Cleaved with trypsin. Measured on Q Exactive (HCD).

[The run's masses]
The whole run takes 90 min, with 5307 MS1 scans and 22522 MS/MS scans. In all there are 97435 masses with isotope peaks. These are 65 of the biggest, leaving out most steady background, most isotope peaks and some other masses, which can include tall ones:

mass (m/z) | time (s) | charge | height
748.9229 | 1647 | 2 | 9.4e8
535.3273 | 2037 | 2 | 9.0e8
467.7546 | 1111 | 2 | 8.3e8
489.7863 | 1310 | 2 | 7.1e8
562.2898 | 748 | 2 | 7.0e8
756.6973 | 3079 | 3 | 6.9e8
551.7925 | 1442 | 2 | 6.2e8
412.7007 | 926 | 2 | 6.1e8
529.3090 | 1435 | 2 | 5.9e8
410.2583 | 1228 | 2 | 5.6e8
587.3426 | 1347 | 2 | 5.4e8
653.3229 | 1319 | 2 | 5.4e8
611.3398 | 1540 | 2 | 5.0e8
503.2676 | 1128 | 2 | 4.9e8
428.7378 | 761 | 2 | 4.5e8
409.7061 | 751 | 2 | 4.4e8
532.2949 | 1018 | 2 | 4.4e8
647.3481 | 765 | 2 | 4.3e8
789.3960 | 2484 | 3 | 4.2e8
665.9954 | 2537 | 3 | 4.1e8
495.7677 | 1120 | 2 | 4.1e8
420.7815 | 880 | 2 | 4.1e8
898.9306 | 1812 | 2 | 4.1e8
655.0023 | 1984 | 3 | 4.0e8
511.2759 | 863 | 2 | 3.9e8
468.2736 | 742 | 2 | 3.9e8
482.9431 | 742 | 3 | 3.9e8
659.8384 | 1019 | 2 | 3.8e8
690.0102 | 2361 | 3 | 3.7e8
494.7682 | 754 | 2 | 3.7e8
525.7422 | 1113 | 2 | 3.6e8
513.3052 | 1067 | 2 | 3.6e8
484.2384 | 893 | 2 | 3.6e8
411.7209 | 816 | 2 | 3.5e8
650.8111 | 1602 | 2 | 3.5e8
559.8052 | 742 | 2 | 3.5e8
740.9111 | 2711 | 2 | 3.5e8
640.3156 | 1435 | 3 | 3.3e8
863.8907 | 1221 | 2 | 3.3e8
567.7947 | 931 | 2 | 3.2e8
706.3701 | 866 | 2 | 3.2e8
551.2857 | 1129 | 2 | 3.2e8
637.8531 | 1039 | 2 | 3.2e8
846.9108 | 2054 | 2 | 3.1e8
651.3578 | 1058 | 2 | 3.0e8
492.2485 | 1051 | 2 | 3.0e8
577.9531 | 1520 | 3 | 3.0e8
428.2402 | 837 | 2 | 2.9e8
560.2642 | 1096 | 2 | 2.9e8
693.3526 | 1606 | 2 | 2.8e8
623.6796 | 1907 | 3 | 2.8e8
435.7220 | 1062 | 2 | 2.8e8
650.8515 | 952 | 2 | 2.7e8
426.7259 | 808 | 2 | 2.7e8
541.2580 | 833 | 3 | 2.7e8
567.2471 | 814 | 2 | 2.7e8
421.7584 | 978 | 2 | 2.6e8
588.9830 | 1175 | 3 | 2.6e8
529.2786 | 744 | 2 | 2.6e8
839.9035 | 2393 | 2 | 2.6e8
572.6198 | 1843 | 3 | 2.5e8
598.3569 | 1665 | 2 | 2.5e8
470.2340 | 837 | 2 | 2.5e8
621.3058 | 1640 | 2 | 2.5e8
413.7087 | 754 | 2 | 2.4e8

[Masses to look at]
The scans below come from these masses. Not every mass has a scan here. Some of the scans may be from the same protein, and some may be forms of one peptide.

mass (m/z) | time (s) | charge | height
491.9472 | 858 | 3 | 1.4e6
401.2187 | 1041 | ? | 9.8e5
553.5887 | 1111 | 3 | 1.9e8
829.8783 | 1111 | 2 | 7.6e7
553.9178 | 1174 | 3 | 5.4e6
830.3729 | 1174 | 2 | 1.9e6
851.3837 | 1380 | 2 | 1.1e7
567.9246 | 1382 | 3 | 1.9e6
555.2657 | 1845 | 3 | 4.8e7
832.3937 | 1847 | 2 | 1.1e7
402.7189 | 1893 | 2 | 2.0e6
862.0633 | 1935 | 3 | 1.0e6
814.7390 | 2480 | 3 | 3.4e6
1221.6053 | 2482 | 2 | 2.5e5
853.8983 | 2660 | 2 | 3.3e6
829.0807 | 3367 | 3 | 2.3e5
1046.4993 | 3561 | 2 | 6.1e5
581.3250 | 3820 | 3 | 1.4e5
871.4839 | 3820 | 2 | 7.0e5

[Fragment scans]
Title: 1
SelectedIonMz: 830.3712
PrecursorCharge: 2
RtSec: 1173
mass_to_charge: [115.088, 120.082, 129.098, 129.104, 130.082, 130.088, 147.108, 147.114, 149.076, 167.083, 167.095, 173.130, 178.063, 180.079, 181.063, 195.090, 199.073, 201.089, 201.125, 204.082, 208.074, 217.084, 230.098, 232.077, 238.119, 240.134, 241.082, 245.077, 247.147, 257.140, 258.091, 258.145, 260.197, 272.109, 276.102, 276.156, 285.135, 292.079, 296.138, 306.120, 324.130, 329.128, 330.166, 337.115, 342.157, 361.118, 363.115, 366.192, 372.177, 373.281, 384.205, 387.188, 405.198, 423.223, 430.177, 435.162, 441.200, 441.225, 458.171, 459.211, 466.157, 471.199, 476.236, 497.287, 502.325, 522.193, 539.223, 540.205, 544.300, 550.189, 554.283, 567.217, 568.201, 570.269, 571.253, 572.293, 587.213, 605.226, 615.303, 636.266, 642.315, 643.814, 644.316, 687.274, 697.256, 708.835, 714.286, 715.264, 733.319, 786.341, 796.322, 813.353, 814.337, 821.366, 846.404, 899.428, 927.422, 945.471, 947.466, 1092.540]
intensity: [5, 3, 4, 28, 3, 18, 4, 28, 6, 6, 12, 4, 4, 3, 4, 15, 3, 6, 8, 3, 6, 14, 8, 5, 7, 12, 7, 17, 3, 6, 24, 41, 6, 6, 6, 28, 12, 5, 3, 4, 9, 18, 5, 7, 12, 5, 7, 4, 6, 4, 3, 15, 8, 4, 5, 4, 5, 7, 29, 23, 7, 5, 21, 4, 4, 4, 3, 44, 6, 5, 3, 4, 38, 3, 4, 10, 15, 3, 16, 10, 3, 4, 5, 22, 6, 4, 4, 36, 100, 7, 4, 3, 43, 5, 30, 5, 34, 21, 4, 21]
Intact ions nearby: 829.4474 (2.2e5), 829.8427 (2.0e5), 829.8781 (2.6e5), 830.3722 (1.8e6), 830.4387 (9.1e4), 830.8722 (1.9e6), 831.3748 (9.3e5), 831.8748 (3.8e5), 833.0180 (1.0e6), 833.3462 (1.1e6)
Candidate: DEQ(+0.98)GHFVLPC(+57.02)AEEK (99%)
Peak labels:
y1 147.11
y2 276.16
y3 405.20
y4 476.24
y5 636.27
y6 733.32
y7 846.40
y8 945.47
y9 1092.54
y10 2+ 615.30
y11 2+ 643.81
b2 245.08
b5 568.20
b6 715.26
b7 814.34
b8 927.42
y1-H2O 129.10
y1-NH3 130.09
y2-H2O 258.15
y3-H2O 387.19
y4-NH3 459.21
b5-H2O 550.19
b6-H2O 697.26
b7-H2O 796.32
a2 217.08
a5 540.21
a6 687.27
a7 786.34
a8 899.43
precursor-H2O 2+ 821.37
int GH-CO 167.10
int GH 195.09
int AE 201.09
int C(+57.02)A-CO 204.08
int PC(+57.02)-CO 230.10
int C(+57.02)A 232.08
int FV 247.15
int HF-CO 257.14
int PC(+57.02) 258.09
int HF 285.14
int Q(+0.98)GH 324.13
int PC(+57.02)A 329.13
int GHF 342.16
int C(+57.02)AE 361.12
int HFV 384.21
int GHFV 441.23
int PC(+57.02)AE 458.17
int Q(+0.98)GHF 471.20
int HFVL 497.29
int PC(+57.02)AEE 587.21
imm F 120.08
y11 2+ isotope 644.32

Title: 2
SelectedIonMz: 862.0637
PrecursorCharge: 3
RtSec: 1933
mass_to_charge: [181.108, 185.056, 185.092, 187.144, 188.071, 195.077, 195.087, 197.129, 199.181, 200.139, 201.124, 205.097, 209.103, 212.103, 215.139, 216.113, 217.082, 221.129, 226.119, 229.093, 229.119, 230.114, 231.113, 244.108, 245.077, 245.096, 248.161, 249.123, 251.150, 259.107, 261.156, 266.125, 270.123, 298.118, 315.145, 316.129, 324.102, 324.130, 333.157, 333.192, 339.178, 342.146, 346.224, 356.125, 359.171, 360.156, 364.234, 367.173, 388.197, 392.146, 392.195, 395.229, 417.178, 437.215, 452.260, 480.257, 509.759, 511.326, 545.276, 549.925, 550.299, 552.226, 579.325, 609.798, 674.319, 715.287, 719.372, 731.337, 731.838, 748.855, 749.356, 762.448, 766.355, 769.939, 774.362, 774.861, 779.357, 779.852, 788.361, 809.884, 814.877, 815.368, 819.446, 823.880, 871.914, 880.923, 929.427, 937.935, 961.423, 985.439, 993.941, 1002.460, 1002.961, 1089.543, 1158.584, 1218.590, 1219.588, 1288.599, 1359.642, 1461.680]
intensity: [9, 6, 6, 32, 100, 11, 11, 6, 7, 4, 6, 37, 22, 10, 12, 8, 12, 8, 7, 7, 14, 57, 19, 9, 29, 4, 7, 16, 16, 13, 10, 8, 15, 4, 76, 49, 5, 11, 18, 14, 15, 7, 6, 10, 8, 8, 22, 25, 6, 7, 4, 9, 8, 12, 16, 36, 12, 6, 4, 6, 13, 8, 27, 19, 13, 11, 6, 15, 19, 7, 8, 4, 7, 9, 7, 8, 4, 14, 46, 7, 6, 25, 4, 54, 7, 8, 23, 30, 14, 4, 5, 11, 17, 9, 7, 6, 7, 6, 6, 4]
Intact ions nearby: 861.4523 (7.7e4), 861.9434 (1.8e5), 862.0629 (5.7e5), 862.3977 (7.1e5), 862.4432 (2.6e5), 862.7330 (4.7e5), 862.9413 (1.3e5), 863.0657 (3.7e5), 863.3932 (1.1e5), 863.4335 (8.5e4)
Candidate: TGAHLVSTHNAEENNALDEFTQW (99%)
Peak labels:
y1 205.10
y2 333.16
b3 230.11
b4 367.17
b5 480.26
b6 579.33
b10 2+ 509.76
b11 1089.54
b11 2+ 545.28
b12 1218.59
b12 2+ 609.80
b13 2+ 674.32
b14 1461.68
b14 2+ 731.34
b15 2+ 788.36
b16 2+ 823.88
b18 2+ 937.94
b19 2+ 1002.46
y2-H2O 315.15
y2-NH3 316.13
y3-NH3 417.18
b3-H2O 212.10
b15-H2O 2+ 779.36
b15-NH3 2+ 779.85
b16-H2O 2+ 814.88
b16-NH3 2+ 815.37
b17-NH3 2+ 871.91
b18-NH3 2+ 929.43
b19-NH3 2+ 993.94
a4 339.18
a5 452.26
int GAH 266.13
int DEF 392.15
b14 2+ isotope 731.84
b19 2+ isotope 1002.96
b12 isotope 1219.59

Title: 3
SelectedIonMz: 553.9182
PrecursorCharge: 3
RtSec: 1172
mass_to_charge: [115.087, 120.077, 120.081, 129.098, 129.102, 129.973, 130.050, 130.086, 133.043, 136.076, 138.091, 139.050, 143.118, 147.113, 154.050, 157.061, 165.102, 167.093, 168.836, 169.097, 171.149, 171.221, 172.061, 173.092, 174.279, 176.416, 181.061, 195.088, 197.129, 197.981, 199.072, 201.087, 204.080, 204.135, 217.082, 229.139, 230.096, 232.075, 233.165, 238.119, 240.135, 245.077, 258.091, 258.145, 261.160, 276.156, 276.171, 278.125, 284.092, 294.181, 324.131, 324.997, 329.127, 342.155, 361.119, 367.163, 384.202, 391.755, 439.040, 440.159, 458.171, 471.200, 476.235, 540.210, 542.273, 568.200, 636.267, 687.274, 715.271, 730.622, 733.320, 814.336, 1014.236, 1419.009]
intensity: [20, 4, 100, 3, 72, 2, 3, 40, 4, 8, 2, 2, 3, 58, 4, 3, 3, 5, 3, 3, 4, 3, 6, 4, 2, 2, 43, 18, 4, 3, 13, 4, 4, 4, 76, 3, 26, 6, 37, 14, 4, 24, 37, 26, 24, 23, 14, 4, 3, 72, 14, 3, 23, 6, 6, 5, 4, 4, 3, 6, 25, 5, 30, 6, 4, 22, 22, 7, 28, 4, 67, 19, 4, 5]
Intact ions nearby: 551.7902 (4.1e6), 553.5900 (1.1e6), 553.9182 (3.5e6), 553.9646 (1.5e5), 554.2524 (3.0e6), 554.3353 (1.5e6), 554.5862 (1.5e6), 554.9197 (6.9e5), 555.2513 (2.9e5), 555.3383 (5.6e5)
The same neutral mass as scan 1, in a different charge state and at about the same time. The peaks in common include scan 1's b5, b6, b7, y1, y2, y4, y5 and y6.
Candidate: DEQ(+0.98)GHFVLPC(+57.02)AEEK (95%)
Peak labels:
y1 147.11
y2 276.16
y4 476.24
y5 636.27
y6 733.32
y6 2+ 367.16
b2 245.08
b5 568.20
b6 715.27
b7 814.34
y1-H2O 129.10
y1-NH3 130.09
y2-H2O 258.15
a2 217.08
a6 687.27
int GH-CO 167.09
int AE-CO 173.09
int GH 195.09
int AE 201.09
int C(+57.02)A-CO 204.08
int PC(+57.02)-CO 230.10
int C(+57.02)A 232.08
int PC(+57.02) 258.09
int Q(+0.98)GH 324.13
int PC(+57.02)A 329.13
int GHF 342.16
int C(+57.02)AE 361.12
int HFV 384.20
int PC(+57.02)AE 458.17
int Q(+0.98)GHF 471.20
imm F 120.08
imm C(cam) 133.04

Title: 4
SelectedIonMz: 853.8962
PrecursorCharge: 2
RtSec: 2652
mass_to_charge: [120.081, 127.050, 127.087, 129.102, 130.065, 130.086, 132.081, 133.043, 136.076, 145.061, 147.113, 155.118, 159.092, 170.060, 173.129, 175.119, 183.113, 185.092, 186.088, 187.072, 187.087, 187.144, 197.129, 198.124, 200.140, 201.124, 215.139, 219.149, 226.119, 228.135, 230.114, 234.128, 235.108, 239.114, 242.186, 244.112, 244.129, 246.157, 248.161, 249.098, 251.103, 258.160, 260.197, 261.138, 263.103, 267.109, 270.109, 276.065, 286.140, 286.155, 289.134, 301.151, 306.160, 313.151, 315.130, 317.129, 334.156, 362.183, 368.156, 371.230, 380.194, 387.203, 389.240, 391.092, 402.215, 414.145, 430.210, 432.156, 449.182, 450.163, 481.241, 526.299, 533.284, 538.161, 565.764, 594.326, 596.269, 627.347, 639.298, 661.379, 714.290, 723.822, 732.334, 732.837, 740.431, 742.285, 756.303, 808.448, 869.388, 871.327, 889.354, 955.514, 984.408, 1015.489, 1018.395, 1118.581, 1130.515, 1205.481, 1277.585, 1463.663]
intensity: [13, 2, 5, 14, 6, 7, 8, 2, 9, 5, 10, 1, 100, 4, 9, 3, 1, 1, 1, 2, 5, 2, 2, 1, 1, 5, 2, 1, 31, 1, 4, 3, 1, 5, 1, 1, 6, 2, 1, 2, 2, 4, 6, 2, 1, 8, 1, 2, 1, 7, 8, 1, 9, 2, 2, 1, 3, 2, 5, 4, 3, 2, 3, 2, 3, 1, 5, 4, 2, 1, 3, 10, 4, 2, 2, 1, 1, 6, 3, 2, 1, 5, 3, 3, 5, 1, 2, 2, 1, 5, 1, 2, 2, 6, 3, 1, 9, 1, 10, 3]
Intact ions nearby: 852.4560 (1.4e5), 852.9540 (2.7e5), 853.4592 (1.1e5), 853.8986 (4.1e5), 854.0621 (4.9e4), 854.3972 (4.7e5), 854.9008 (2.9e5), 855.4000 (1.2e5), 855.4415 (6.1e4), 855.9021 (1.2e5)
Candidate: (+43.01)-TVWFDC(+57.02)DLTHEIK (90%)
Peak labels:
y1 147.11
y2 260.20
y3 389.24
y4 526.30
y5 627.35
y6 740.43
y8 1015.49
y9 1130.52
y9 2+ 565.76
y10 1277.59
y10 2+ 639.30
y11 1463.66
y11 2+ 732.33
b1 145.06
b2 244.13
b3 430.21
y1-H2O 129.10
y1-NH3 130.09
y2-H2O 242.19
y3-H2O 371.23
y11-NH3 2+ 723.82
b2-H2O 226.12
a3 402.22
int LT-CO 187.14
int LT-H2O 197.13
int LT 215.14
int FD-CO 235.11
int TH 239.11
int HE-H2O 249.10
int VW-CO 258.16
int FD 263.10
int HE 267.11
int DC(+57.02) 276.07
int VW 286.16
int WF-CO 306.16
int WF 334.16
int HEI-H2O 362.18
int THE 368.16
int HEI 380.19
int DC(+57.02)D 391.09
int WFD 449.18
int LTHE 481.24
int FDC(+57.02)D 538.16
imm F 120.08
imm C(cam) 133.04
imm W 159.09
y11 2+ isotope 732.84

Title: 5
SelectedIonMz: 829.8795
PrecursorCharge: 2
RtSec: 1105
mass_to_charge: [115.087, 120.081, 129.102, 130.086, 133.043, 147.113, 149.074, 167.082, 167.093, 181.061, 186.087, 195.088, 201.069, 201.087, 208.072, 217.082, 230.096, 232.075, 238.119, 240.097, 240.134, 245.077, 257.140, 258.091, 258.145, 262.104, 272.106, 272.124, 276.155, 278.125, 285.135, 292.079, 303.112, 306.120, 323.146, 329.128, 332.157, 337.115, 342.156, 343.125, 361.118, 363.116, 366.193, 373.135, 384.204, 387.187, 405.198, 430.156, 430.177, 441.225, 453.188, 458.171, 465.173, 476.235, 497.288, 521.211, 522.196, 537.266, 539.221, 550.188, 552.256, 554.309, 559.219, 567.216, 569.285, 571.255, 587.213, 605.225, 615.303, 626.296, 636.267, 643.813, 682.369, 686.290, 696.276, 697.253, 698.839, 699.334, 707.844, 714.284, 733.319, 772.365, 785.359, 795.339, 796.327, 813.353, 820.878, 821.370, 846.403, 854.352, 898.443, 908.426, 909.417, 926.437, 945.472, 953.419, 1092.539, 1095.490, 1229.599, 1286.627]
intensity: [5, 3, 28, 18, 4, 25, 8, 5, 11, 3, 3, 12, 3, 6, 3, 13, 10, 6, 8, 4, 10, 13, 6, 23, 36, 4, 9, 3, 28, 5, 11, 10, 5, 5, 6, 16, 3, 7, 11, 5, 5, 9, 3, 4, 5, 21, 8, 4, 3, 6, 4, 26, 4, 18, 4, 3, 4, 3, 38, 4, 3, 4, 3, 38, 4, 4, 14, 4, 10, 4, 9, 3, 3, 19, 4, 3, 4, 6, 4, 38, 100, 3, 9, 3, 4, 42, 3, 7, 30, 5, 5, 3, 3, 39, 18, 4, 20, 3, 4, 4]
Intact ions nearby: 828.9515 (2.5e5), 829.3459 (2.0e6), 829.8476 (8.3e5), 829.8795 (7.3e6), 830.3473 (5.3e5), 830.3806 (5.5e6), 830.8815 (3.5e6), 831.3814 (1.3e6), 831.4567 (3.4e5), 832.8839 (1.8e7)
Against scan 1, this peptide measures about 0.98 Da lighter. Recurring here: scan 1's y4, y5, y6, y7, y8, y9, y10 2+ and y11 2+. Shifted by that mass: that scan's b5 to 567.22, b6 to 714.28, b7 to 813.35, b8 to 926.44.
Candidate: DEQGHFVLPC(+57.02)AEEK (99%)
Peak labels:
y1 147.11
y2 276.16
y3 405.20
y4 476.24
y5 636.27
y6 733.32
y7 846.40
y8 945.47
y9 1092.54
y10 1229.60
y10 2+ 615.30
y11 1286.63
y11 2+ 643.81
y12 2+ 707.84
y13 2+ 772.37
b2 245.08
b3 373.14
b4 430.16
b5 567.22
b6 714.28
b7 813.35
b8 926.44
y1-H2O 129.10
y1-NH3 130.09
y2-H2O 258.15
y3-H2O 387.19
y12-H2O 2+ 698.84
y12-NH3 2+ 699.33
b5-NH3 550.19
b6-H2O 696.28
b6-NH3 697.25
b7-H2O 795.34
b7-NH3 796.33
b8-H2O 908.43
b8-NH3 909.42
a2 217.08
a5 539.22
a6 686.29
a7 785.36
a8 898.44
precursor-H2O 2+ 820.88
precursor-NH3 2+ 821.37
int GH-CO 167.09
int QG 186.09
int GH 195.09
int AE 201.09
int PC(+57.02)-CO 230.10
int C(+57.02)A 232.08
int HF-CO 257.14
int PC(+57.02) 258.09
int HF 285.14
int QGH 323.15
int PC(+57.02)A 329.13
int GHF 342.16
int C(+57.02)AE 361.12
int HFV 384.20
int GHFV 441.23
int PC(+57.02)AE 458.17
int HFVL 497.29
int PC(+57.02)AEE 587.21
imm F 120.08
imm C(cam) 133.04
Looks chimeric with: MC(+57.02)AAEAAVSDDNFEK (2+), giving b2 292.08, b3 363.12, y4 537.27, y7 854.35, y8 953.42, y10 1095.49

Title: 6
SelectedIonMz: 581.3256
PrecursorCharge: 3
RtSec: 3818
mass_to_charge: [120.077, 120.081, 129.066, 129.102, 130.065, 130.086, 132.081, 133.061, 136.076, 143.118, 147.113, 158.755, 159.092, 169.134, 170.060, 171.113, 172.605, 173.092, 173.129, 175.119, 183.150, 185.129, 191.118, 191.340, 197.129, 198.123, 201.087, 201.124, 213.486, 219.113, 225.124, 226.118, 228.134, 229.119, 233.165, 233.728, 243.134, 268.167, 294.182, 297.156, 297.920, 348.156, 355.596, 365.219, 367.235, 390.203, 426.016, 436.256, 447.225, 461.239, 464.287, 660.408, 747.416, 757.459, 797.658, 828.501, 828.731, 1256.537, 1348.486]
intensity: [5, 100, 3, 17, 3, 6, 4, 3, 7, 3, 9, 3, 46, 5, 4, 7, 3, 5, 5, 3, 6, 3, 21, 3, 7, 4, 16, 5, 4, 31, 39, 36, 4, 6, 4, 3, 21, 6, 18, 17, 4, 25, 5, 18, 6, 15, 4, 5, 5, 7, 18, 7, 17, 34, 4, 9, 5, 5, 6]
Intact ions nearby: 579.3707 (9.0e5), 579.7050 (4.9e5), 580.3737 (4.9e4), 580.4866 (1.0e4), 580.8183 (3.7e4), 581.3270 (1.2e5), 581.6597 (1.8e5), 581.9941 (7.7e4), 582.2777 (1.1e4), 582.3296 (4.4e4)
Candidate: (+42.01)-SIFAEVPQAPPVAVFK (99%)
Peak labels:
y1 147.11
y2 294.18
y3 2+ 197.13
y4 464.29
y6 660.41
y7 757.46
y8 828.50
b2 243.13
b3 390.20
b4 461.24
y1-H2O 129.10
y1-NH3 130.09
b2-H2O 225.12
int VA-CO 143.12
int VA 171.11
int AE-CO 173.09
int FA-CO 191.12
int PQ-CO 198.12
int AE 201.09
int EV-CO 201.12
int FA 219.11
int PQ 226.12
int EV 229.12
int PVA 268.17
int PQA 297.16
int FAE 348.16
int APPV 365.22
int PVAV 367.24
int FAEV 447.23
imm F 120.08

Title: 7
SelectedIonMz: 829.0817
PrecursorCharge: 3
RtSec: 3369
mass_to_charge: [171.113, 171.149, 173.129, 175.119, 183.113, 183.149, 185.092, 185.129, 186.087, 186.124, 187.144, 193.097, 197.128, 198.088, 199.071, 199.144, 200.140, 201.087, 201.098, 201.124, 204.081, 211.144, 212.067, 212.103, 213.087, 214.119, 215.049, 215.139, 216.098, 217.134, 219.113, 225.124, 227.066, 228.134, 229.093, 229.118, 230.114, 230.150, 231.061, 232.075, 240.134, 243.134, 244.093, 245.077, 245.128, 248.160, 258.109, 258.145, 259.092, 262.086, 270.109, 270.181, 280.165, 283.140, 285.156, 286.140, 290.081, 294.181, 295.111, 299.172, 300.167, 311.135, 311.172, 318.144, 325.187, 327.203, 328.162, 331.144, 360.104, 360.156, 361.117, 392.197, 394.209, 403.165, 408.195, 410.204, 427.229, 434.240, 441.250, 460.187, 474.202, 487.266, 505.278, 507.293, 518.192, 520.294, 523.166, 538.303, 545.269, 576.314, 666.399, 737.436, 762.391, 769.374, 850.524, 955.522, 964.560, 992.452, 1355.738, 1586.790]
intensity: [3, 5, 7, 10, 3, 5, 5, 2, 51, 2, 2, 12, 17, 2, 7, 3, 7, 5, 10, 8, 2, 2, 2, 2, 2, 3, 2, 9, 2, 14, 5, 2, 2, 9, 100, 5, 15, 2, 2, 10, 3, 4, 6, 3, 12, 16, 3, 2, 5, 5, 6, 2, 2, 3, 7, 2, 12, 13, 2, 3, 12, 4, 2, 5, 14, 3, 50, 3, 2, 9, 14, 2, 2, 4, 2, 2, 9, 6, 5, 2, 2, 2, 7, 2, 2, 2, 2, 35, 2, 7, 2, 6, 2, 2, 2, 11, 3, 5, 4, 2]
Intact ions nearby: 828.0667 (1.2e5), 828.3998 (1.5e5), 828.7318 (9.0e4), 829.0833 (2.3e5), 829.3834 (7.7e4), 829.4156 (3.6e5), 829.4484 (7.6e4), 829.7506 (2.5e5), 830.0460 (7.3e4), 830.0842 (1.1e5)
Candidate: (+43.01)-GQVVAC(+57.02)EIDDEYVNIAKPFFK (85%)
Peak labels:
y2 294.18
y3 441.25
y4 538.30
y5 666.40
y6 737.44
y7 850.52
y8 964.56
y11 1355.74
b2 229.09
b3 328.16
b4 427.23
y4-H2O 520.29
y5-NH3 2+ 325.19
b2-NH3 212.07
b3-NH3 311.14
b4-NH3 410.20
a2 201.10
a3 300.17
int VVA 270.18
int NIA 299.17
int QVV 327.20
int VAC(+57.02) 331.14
int DDE 360.10
int AC(+57.02)E 361.12
int PFF 392.20
int C(+57.02)EI 403.17
int VAC(+57.02)E 460.19
int AC(+57.02)EI 474.20
int C(+57.02)EID 518.19
int DDEY 523.17

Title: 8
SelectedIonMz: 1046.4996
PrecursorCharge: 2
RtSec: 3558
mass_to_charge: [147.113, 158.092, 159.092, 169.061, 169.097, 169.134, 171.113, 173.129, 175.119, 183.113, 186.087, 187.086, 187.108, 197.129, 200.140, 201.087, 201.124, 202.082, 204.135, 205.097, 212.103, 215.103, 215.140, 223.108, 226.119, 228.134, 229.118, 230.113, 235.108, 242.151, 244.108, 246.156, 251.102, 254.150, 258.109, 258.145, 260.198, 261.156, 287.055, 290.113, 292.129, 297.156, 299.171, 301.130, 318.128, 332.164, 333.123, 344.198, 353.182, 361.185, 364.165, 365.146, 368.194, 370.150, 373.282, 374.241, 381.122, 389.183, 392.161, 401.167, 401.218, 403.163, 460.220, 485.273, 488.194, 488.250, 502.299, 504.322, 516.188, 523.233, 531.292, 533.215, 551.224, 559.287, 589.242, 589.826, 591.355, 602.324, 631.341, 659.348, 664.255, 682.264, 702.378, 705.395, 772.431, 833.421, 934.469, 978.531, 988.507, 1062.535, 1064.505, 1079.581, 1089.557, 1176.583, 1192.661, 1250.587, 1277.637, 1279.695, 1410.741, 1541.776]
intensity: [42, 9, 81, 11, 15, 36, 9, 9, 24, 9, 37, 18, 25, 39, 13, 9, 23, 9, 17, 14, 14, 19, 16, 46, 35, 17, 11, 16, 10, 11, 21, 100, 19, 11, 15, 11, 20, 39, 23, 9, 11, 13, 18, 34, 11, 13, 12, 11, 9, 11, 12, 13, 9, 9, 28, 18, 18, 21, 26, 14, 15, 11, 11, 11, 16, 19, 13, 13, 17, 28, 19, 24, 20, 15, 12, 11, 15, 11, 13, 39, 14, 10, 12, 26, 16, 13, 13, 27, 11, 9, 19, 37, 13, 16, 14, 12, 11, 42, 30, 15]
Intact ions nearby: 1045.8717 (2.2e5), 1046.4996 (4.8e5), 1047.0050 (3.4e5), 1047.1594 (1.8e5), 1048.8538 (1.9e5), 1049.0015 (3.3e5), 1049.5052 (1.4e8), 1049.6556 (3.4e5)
Candidate: SYGGWMMSLTSSVNSMLLK (99%)
Peak labels:
y1 147.11
y2 260.20
y3 373.28
y4 504.32
y5 591.36
y6 705.40
y9 978.53
y10 1079.58
y11 1192.66
y12 1279.70
y13 1410.74
y14 1541.78
b2 251.10
b4 365.15
b5 551.22
b6 682.26
y10-H2O 2+ 531.29
y12-H2O 2+ 631.34
b3-H2O 290.11
b5-H2O 533.22
b6-H2O 664.26
a2 223.11
a5 523.23
int GGW 301.13
int MSL 332.16
int NSM 333.12
imm W 159.09

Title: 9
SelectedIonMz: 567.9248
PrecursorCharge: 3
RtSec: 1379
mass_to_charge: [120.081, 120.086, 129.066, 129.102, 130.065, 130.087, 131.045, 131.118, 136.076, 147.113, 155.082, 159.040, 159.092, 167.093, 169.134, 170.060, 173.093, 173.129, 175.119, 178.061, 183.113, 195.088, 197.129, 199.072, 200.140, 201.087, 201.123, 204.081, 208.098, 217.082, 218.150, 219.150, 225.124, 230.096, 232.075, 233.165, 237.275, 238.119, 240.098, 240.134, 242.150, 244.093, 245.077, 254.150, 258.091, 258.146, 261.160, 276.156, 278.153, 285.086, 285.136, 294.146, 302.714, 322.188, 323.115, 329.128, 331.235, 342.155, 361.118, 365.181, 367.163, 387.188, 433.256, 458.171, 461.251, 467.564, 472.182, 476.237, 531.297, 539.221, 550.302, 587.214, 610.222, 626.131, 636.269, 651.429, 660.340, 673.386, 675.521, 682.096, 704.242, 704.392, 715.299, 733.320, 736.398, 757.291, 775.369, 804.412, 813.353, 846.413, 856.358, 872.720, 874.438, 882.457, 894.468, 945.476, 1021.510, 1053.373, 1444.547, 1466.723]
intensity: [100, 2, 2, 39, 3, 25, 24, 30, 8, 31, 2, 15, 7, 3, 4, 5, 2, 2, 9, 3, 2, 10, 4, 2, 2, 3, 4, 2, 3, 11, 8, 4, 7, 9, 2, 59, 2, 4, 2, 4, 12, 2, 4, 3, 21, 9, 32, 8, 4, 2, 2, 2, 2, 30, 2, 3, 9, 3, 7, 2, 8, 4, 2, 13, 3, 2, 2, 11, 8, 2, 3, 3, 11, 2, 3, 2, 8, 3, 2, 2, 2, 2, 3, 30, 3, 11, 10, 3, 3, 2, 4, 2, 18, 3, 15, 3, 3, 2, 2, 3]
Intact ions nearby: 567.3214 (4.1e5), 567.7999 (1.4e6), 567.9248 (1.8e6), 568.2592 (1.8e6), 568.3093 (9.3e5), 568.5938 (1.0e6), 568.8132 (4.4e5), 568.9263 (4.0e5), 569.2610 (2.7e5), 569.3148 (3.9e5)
Compared with scan 5, this peptide measures about 43.01 Da heavier. The peaks in common include that scan's y1, y2, y4, y5, y6 and y8. Shifted by that mass: that scan's b5 to 610.22, b6 to 757.29, b7 to 856.36.
Candidate: (+43.01)-DEQGHFVLPC(+57.02)AEEK (85%)
Peak labels:
y1 147.11
y2 276.16
y4 476.24
y5 636.27
y6 733.32
y6 2+ 367.16
y8 945.48
b1 159.04
b5 610.22
b6 757.29
b7 856.36
y1-H2O 129.10
y1-NH3 130.09
y2-H2O 258.15
y3-H2O 387.19
a1 131.05
int PC(+57.02)A 329.13
int GHF 342.16
int C(+57.02)AE 361.12
int PC(+57.02)AE 458.17
int PC(+57.02)AEE 587.21
imm F 120.08

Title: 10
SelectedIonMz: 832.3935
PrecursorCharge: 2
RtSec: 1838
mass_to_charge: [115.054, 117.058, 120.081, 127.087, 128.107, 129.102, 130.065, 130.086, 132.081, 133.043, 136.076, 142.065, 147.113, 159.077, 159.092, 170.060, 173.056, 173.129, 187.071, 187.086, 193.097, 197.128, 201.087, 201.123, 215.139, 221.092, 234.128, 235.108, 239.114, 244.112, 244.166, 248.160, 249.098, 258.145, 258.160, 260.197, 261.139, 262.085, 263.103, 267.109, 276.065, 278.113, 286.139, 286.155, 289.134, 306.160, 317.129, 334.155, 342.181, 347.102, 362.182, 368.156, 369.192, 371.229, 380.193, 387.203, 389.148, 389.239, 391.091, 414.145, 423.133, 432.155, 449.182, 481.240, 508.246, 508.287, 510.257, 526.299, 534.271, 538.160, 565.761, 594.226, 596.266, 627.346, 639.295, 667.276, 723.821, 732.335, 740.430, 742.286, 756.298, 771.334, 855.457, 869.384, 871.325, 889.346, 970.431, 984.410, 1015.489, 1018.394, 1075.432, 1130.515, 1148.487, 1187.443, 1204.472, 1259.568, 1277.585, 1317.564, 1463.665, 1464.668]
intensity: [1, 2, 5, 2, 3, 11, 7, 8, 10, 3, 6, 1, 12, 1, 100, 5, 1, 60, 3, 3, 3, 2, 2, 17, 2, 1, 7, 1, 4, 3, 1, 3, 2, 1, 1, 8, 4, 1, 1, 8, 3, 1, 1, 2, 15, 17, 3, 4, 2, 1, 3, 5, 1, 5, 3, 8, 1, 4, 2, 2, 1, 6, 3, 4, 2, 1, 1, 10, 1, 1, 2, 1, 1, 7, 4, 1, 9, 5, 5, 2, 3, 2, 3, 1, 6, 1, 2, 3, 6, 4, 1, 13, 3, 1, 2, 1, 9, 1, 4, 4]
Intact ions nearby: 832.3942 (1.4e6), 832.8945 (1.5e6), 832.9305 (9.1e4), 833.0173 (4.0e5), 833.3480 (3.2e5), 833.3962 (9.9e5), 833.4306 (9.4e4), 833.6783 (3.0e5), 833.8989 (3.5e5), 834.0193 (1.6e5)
Compared with scan 4, the neutral mass is about 43.01 Da lighter. The peaks in common include scan 4's y6, y8, y9, y9 2+, y10, y10 2+, y11 and y11 2+. Shifted by that mass: that scan's b2 to 201.12, b3 to 387.20.
Candidate: TVWFDC(+57.02)DLTHEIK (99%)
Peak labels:
y1 147.11
y2 260.20
y3 389.24
y4 526.30
y5 627.35
y6 740.43
y7 855.46
y8 1015.49
y8 2+ 508.25
y9 1130.52
y9 2+ 565.76
y10 1277.59
y10 2+ 639.30
y11 1463.67
y11 2+ 732.34
b2 201.12
b3 387.20
b4 534.27
y1-H2O 129.10
y1-NH3 130.09
y3-H2O 371.23
y4-H2O 508.29
y10-H2O 1259.57
y11-NH3 2+ 723.82
b3-H2O 369.19
a2 173.13
int LT-H2O 197.13
int LT 215.14
int FD-CO 235.11
int TH 239.11
int HE-H2O 249.10
int VW-CO 258.16
int FD 263.10
int HE 267.11
int DC(+57.02) 276.07
int VW 286.16
int WF-CO 306.16
int WF 334.16
int HEI-H2O 362.18
int THE 368.16
int HEI 380.19
int C(+57.02)DL 389.15
int DC(+57.02)D 391.09
int FDC(+57.02) 423.13
int WFD 449.18
int LTHE 481.24
int FDC(+57.02)D 538.16
imm F 120.08
imm C(cam) 133.04
imm W 159.09
y11 isotope 1464.67

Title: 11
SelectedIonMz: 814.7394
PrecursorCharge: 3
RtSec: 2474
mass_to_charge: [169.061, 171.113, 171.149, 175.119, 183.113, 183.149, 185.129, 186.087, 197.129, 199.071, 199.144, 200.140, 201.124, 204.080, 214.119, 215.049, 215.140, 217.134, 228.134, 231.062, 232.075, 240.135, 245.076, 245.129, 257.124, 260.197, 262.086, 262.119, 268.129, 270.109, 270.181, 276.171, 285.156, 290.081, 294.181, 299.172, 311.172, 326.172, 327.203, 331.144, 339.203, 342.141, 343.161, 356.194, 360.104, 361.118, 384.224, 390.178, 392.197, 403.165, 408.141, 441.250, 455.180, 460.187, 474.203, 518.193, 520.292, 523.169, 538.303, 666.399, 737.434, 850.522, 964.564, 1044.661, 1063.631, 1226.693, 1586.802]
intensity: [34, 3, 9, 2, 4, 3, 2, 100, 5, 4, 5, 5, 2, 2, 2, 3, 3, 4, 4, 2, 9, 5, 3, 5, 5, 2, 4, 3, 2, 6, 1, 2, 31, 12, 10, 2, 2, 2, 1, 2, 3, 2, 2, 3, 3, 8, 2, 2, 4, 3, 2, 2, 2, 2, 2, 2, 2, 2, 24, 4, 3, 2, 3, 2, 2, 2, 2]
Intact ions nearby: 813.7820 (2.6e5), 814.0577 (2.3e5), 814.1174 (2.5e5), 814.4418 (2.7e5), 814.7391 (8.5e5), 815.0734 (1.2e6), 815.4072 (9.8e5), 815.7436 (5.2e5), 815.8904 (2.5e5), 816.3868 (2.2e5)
Relative to scan 7, the neutral mass is about 43.03 Da lighter. The peaks in common include that scan's y2, y3, y4, y5, y6, y7 and y8.
Candidate: GQVVAC(+57.02)EIDDEYVNIAKPFFK (99%)
Peak labels:
y2 294.18
y3 441.25
y4 538.30
y5 666.40
y6 737.43
y7 850.52
y8 964.56
y9 1063.63
y10 1226.69
b2 186.09
b3 285.16
b4 384.22
y2-H2O 276.17
y4-H2O 520.29
b2-NH3 169.06
b3-NH3 268.13
int VA 171.11
int VV-CO 171.15
int IA 185.13
int VV 199.14
int AK 200.14
int AC(+57.02)-CO 204.08
int VN 214.12
int PF-CO 217.13
int QV 228.13
int DD 231.06
int AC(+57.02) 232.08
int DE 245.08
int PF 245.13
int C(+57.02)E-CO 262.09
int VVA 270.18
int C(+57.02)E 290.08
int NIA 299.17
int QVV 327.20
int VAC(+57.02) 331.14
int DDE 360.10
int AC(+57.02)E 361.12
int PFF 392.20
int C(+57.02)EI 403.17
int DEY 408.14
int VAC(+57.02)E 460.19
int AC(+57.02)EI 474.20
int C(+57.02)EID 518.19
int DDEY 523.17

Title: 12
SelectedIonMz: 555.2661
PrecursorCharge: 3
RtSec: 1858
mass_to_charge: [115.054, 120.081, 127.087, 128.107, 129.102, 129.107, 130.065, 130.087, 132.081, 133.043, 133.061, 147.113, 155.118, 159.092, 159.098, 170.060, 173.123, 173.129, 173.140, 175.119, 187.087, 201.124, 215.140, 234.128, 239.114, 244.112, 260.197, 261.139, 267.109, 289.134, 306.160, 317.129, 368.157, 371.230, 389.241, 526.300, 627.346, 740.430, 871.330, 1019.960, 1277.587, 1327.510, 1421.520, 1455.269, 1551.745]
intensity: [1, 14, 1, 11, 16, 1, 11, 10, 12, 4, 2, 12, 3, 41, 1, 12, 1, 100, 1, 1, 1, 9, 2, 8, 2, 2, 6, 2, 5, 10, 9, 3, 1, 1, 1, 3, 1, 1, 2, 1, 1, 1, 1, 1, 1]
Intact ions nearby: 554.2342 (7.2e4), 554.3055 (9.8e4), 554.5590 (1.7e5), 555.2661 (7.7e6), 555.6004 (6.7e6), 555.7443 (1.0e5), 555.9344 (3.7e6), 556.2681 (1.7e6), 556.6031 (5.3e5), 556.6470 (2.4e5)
Same neutral mass as scan 10, in a different charge state and at about the same time. Recurring here: that scan's b2, y1, y2, y3, y4, y5, y6 and y10.
Candidate: TVWFDC(+57.02)DLTHEIK (99%)
Peak labels:
y1 147.11
y2 260.20
y3 389.24
y4 526.30
y5 627.35
y6 740.43
y10 1277.59
b2 201.12
y1-H2O 129.10
y1-NH3 130.09
y3-H2O 371.23
a2 173.13
int LT 215.14
int TH 239.11
int HE 267.11
int THE 368.16
imm F 120.08
imm C(cam) 133.04
imm W 159.09

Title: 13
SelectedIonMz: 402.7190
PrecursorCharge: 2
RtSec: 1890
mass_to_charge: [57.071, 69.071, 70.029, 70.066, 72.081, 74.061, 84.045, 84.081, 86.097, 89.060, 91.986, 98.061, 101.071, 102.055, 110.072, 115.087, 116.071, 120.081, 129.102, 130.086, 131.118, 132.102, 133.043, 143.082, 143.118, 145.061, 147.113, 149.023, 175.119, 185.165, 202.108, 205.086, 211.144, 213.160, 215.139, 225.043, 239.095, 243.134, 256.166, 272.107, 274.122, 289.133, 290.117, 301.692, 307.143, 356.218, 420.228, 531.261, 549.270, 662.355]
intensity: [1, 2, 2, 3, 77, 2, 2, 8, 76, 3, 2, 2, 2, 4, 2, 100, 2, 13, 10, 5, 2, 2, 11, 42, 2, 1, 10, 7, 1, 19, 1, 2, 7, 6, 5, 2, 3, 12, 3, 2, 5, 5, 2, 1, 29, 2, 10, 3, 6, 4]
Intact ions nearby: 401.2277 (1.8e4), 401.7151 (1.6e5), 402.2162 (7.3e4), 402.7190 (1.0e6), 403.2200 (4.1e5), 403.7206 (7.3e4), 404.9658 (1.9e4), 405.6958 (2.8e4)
Candidate: AAIELC(+57.02)K (50%); alternatively AAIEC(+57.02)LK (20%)
Peak labels, assuming the first:
y1 147.11
y2 307.14
y3 420.23
y4 549.27
y5 662.36
b2 143.08
b3 256.17
y1-H2O 129.10
y1-NH3 130.09
y2-H2O 289.13
y2-NH3 290.12
y4-H2O 531.26
a2 115.09
int IE-CO 215.14
int IE 243.13
int LC(+57.02) 274.12
int IEL 356.22
imm E-H2O 84.05
imm K-NH3 84.08
imm L/I 86.10
imm E 102.06
imm C(cam) 133.04

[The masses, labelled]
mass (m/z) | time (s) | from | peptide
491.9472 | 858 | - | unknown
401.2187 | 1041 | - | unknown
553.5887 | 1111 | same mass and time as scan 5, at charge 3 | DEQGHFVLPC(+57.02)AEEK
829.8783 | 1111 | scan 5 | DEQGHFVLPC(+57.02)AEEK
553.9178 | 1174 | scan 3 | DEQ(+0.98)GHFVLPC(+57.02)AEEK
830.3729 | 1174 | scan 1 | DEQ(+0.98)GHFVLPC(+57.02)AEEK
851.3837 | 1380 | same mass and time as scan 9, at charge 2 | (+43.01)-DEQGHFVLPC(+57.02)AEEK
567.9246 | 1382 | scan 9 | (+43.01)-DEQGHFVLPC(+57.02)AEEK
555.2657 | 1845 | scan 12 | TVWFDC(+57.02)DLTHEIK
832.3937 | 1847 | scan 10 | TVWFDC(+57.02)DLTHEIK
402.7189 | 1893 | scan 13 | AAIELC(+57.02)K (uncertain)
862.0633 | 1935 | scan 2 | TGAHLVSTHNAEENNALDEFTQW
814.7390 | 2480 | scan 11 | GQVVAC(+57.02)EIDDEYVNIAKPFFK
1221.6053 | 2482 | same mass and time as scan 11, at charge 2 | GQVVAC(+57.02)EIDDEYVNIAKPFFK
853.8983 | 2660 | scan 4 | (+43.01)-TVWFDC(+57.02)DLTHEIK
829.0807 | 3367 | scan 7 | (+43.01)-GQVVAC(+57.02)EIDDEYVNIAKPFFK
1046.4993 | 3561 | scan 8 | SYGGWMMSLTSSVNSMLLK
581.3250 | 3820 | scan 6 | (+42.01)-SIFAEVPQAPPVAVFK
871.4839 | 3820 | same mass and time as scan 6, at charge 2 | (+42.01)-SIFAEVPQAPPVAVFK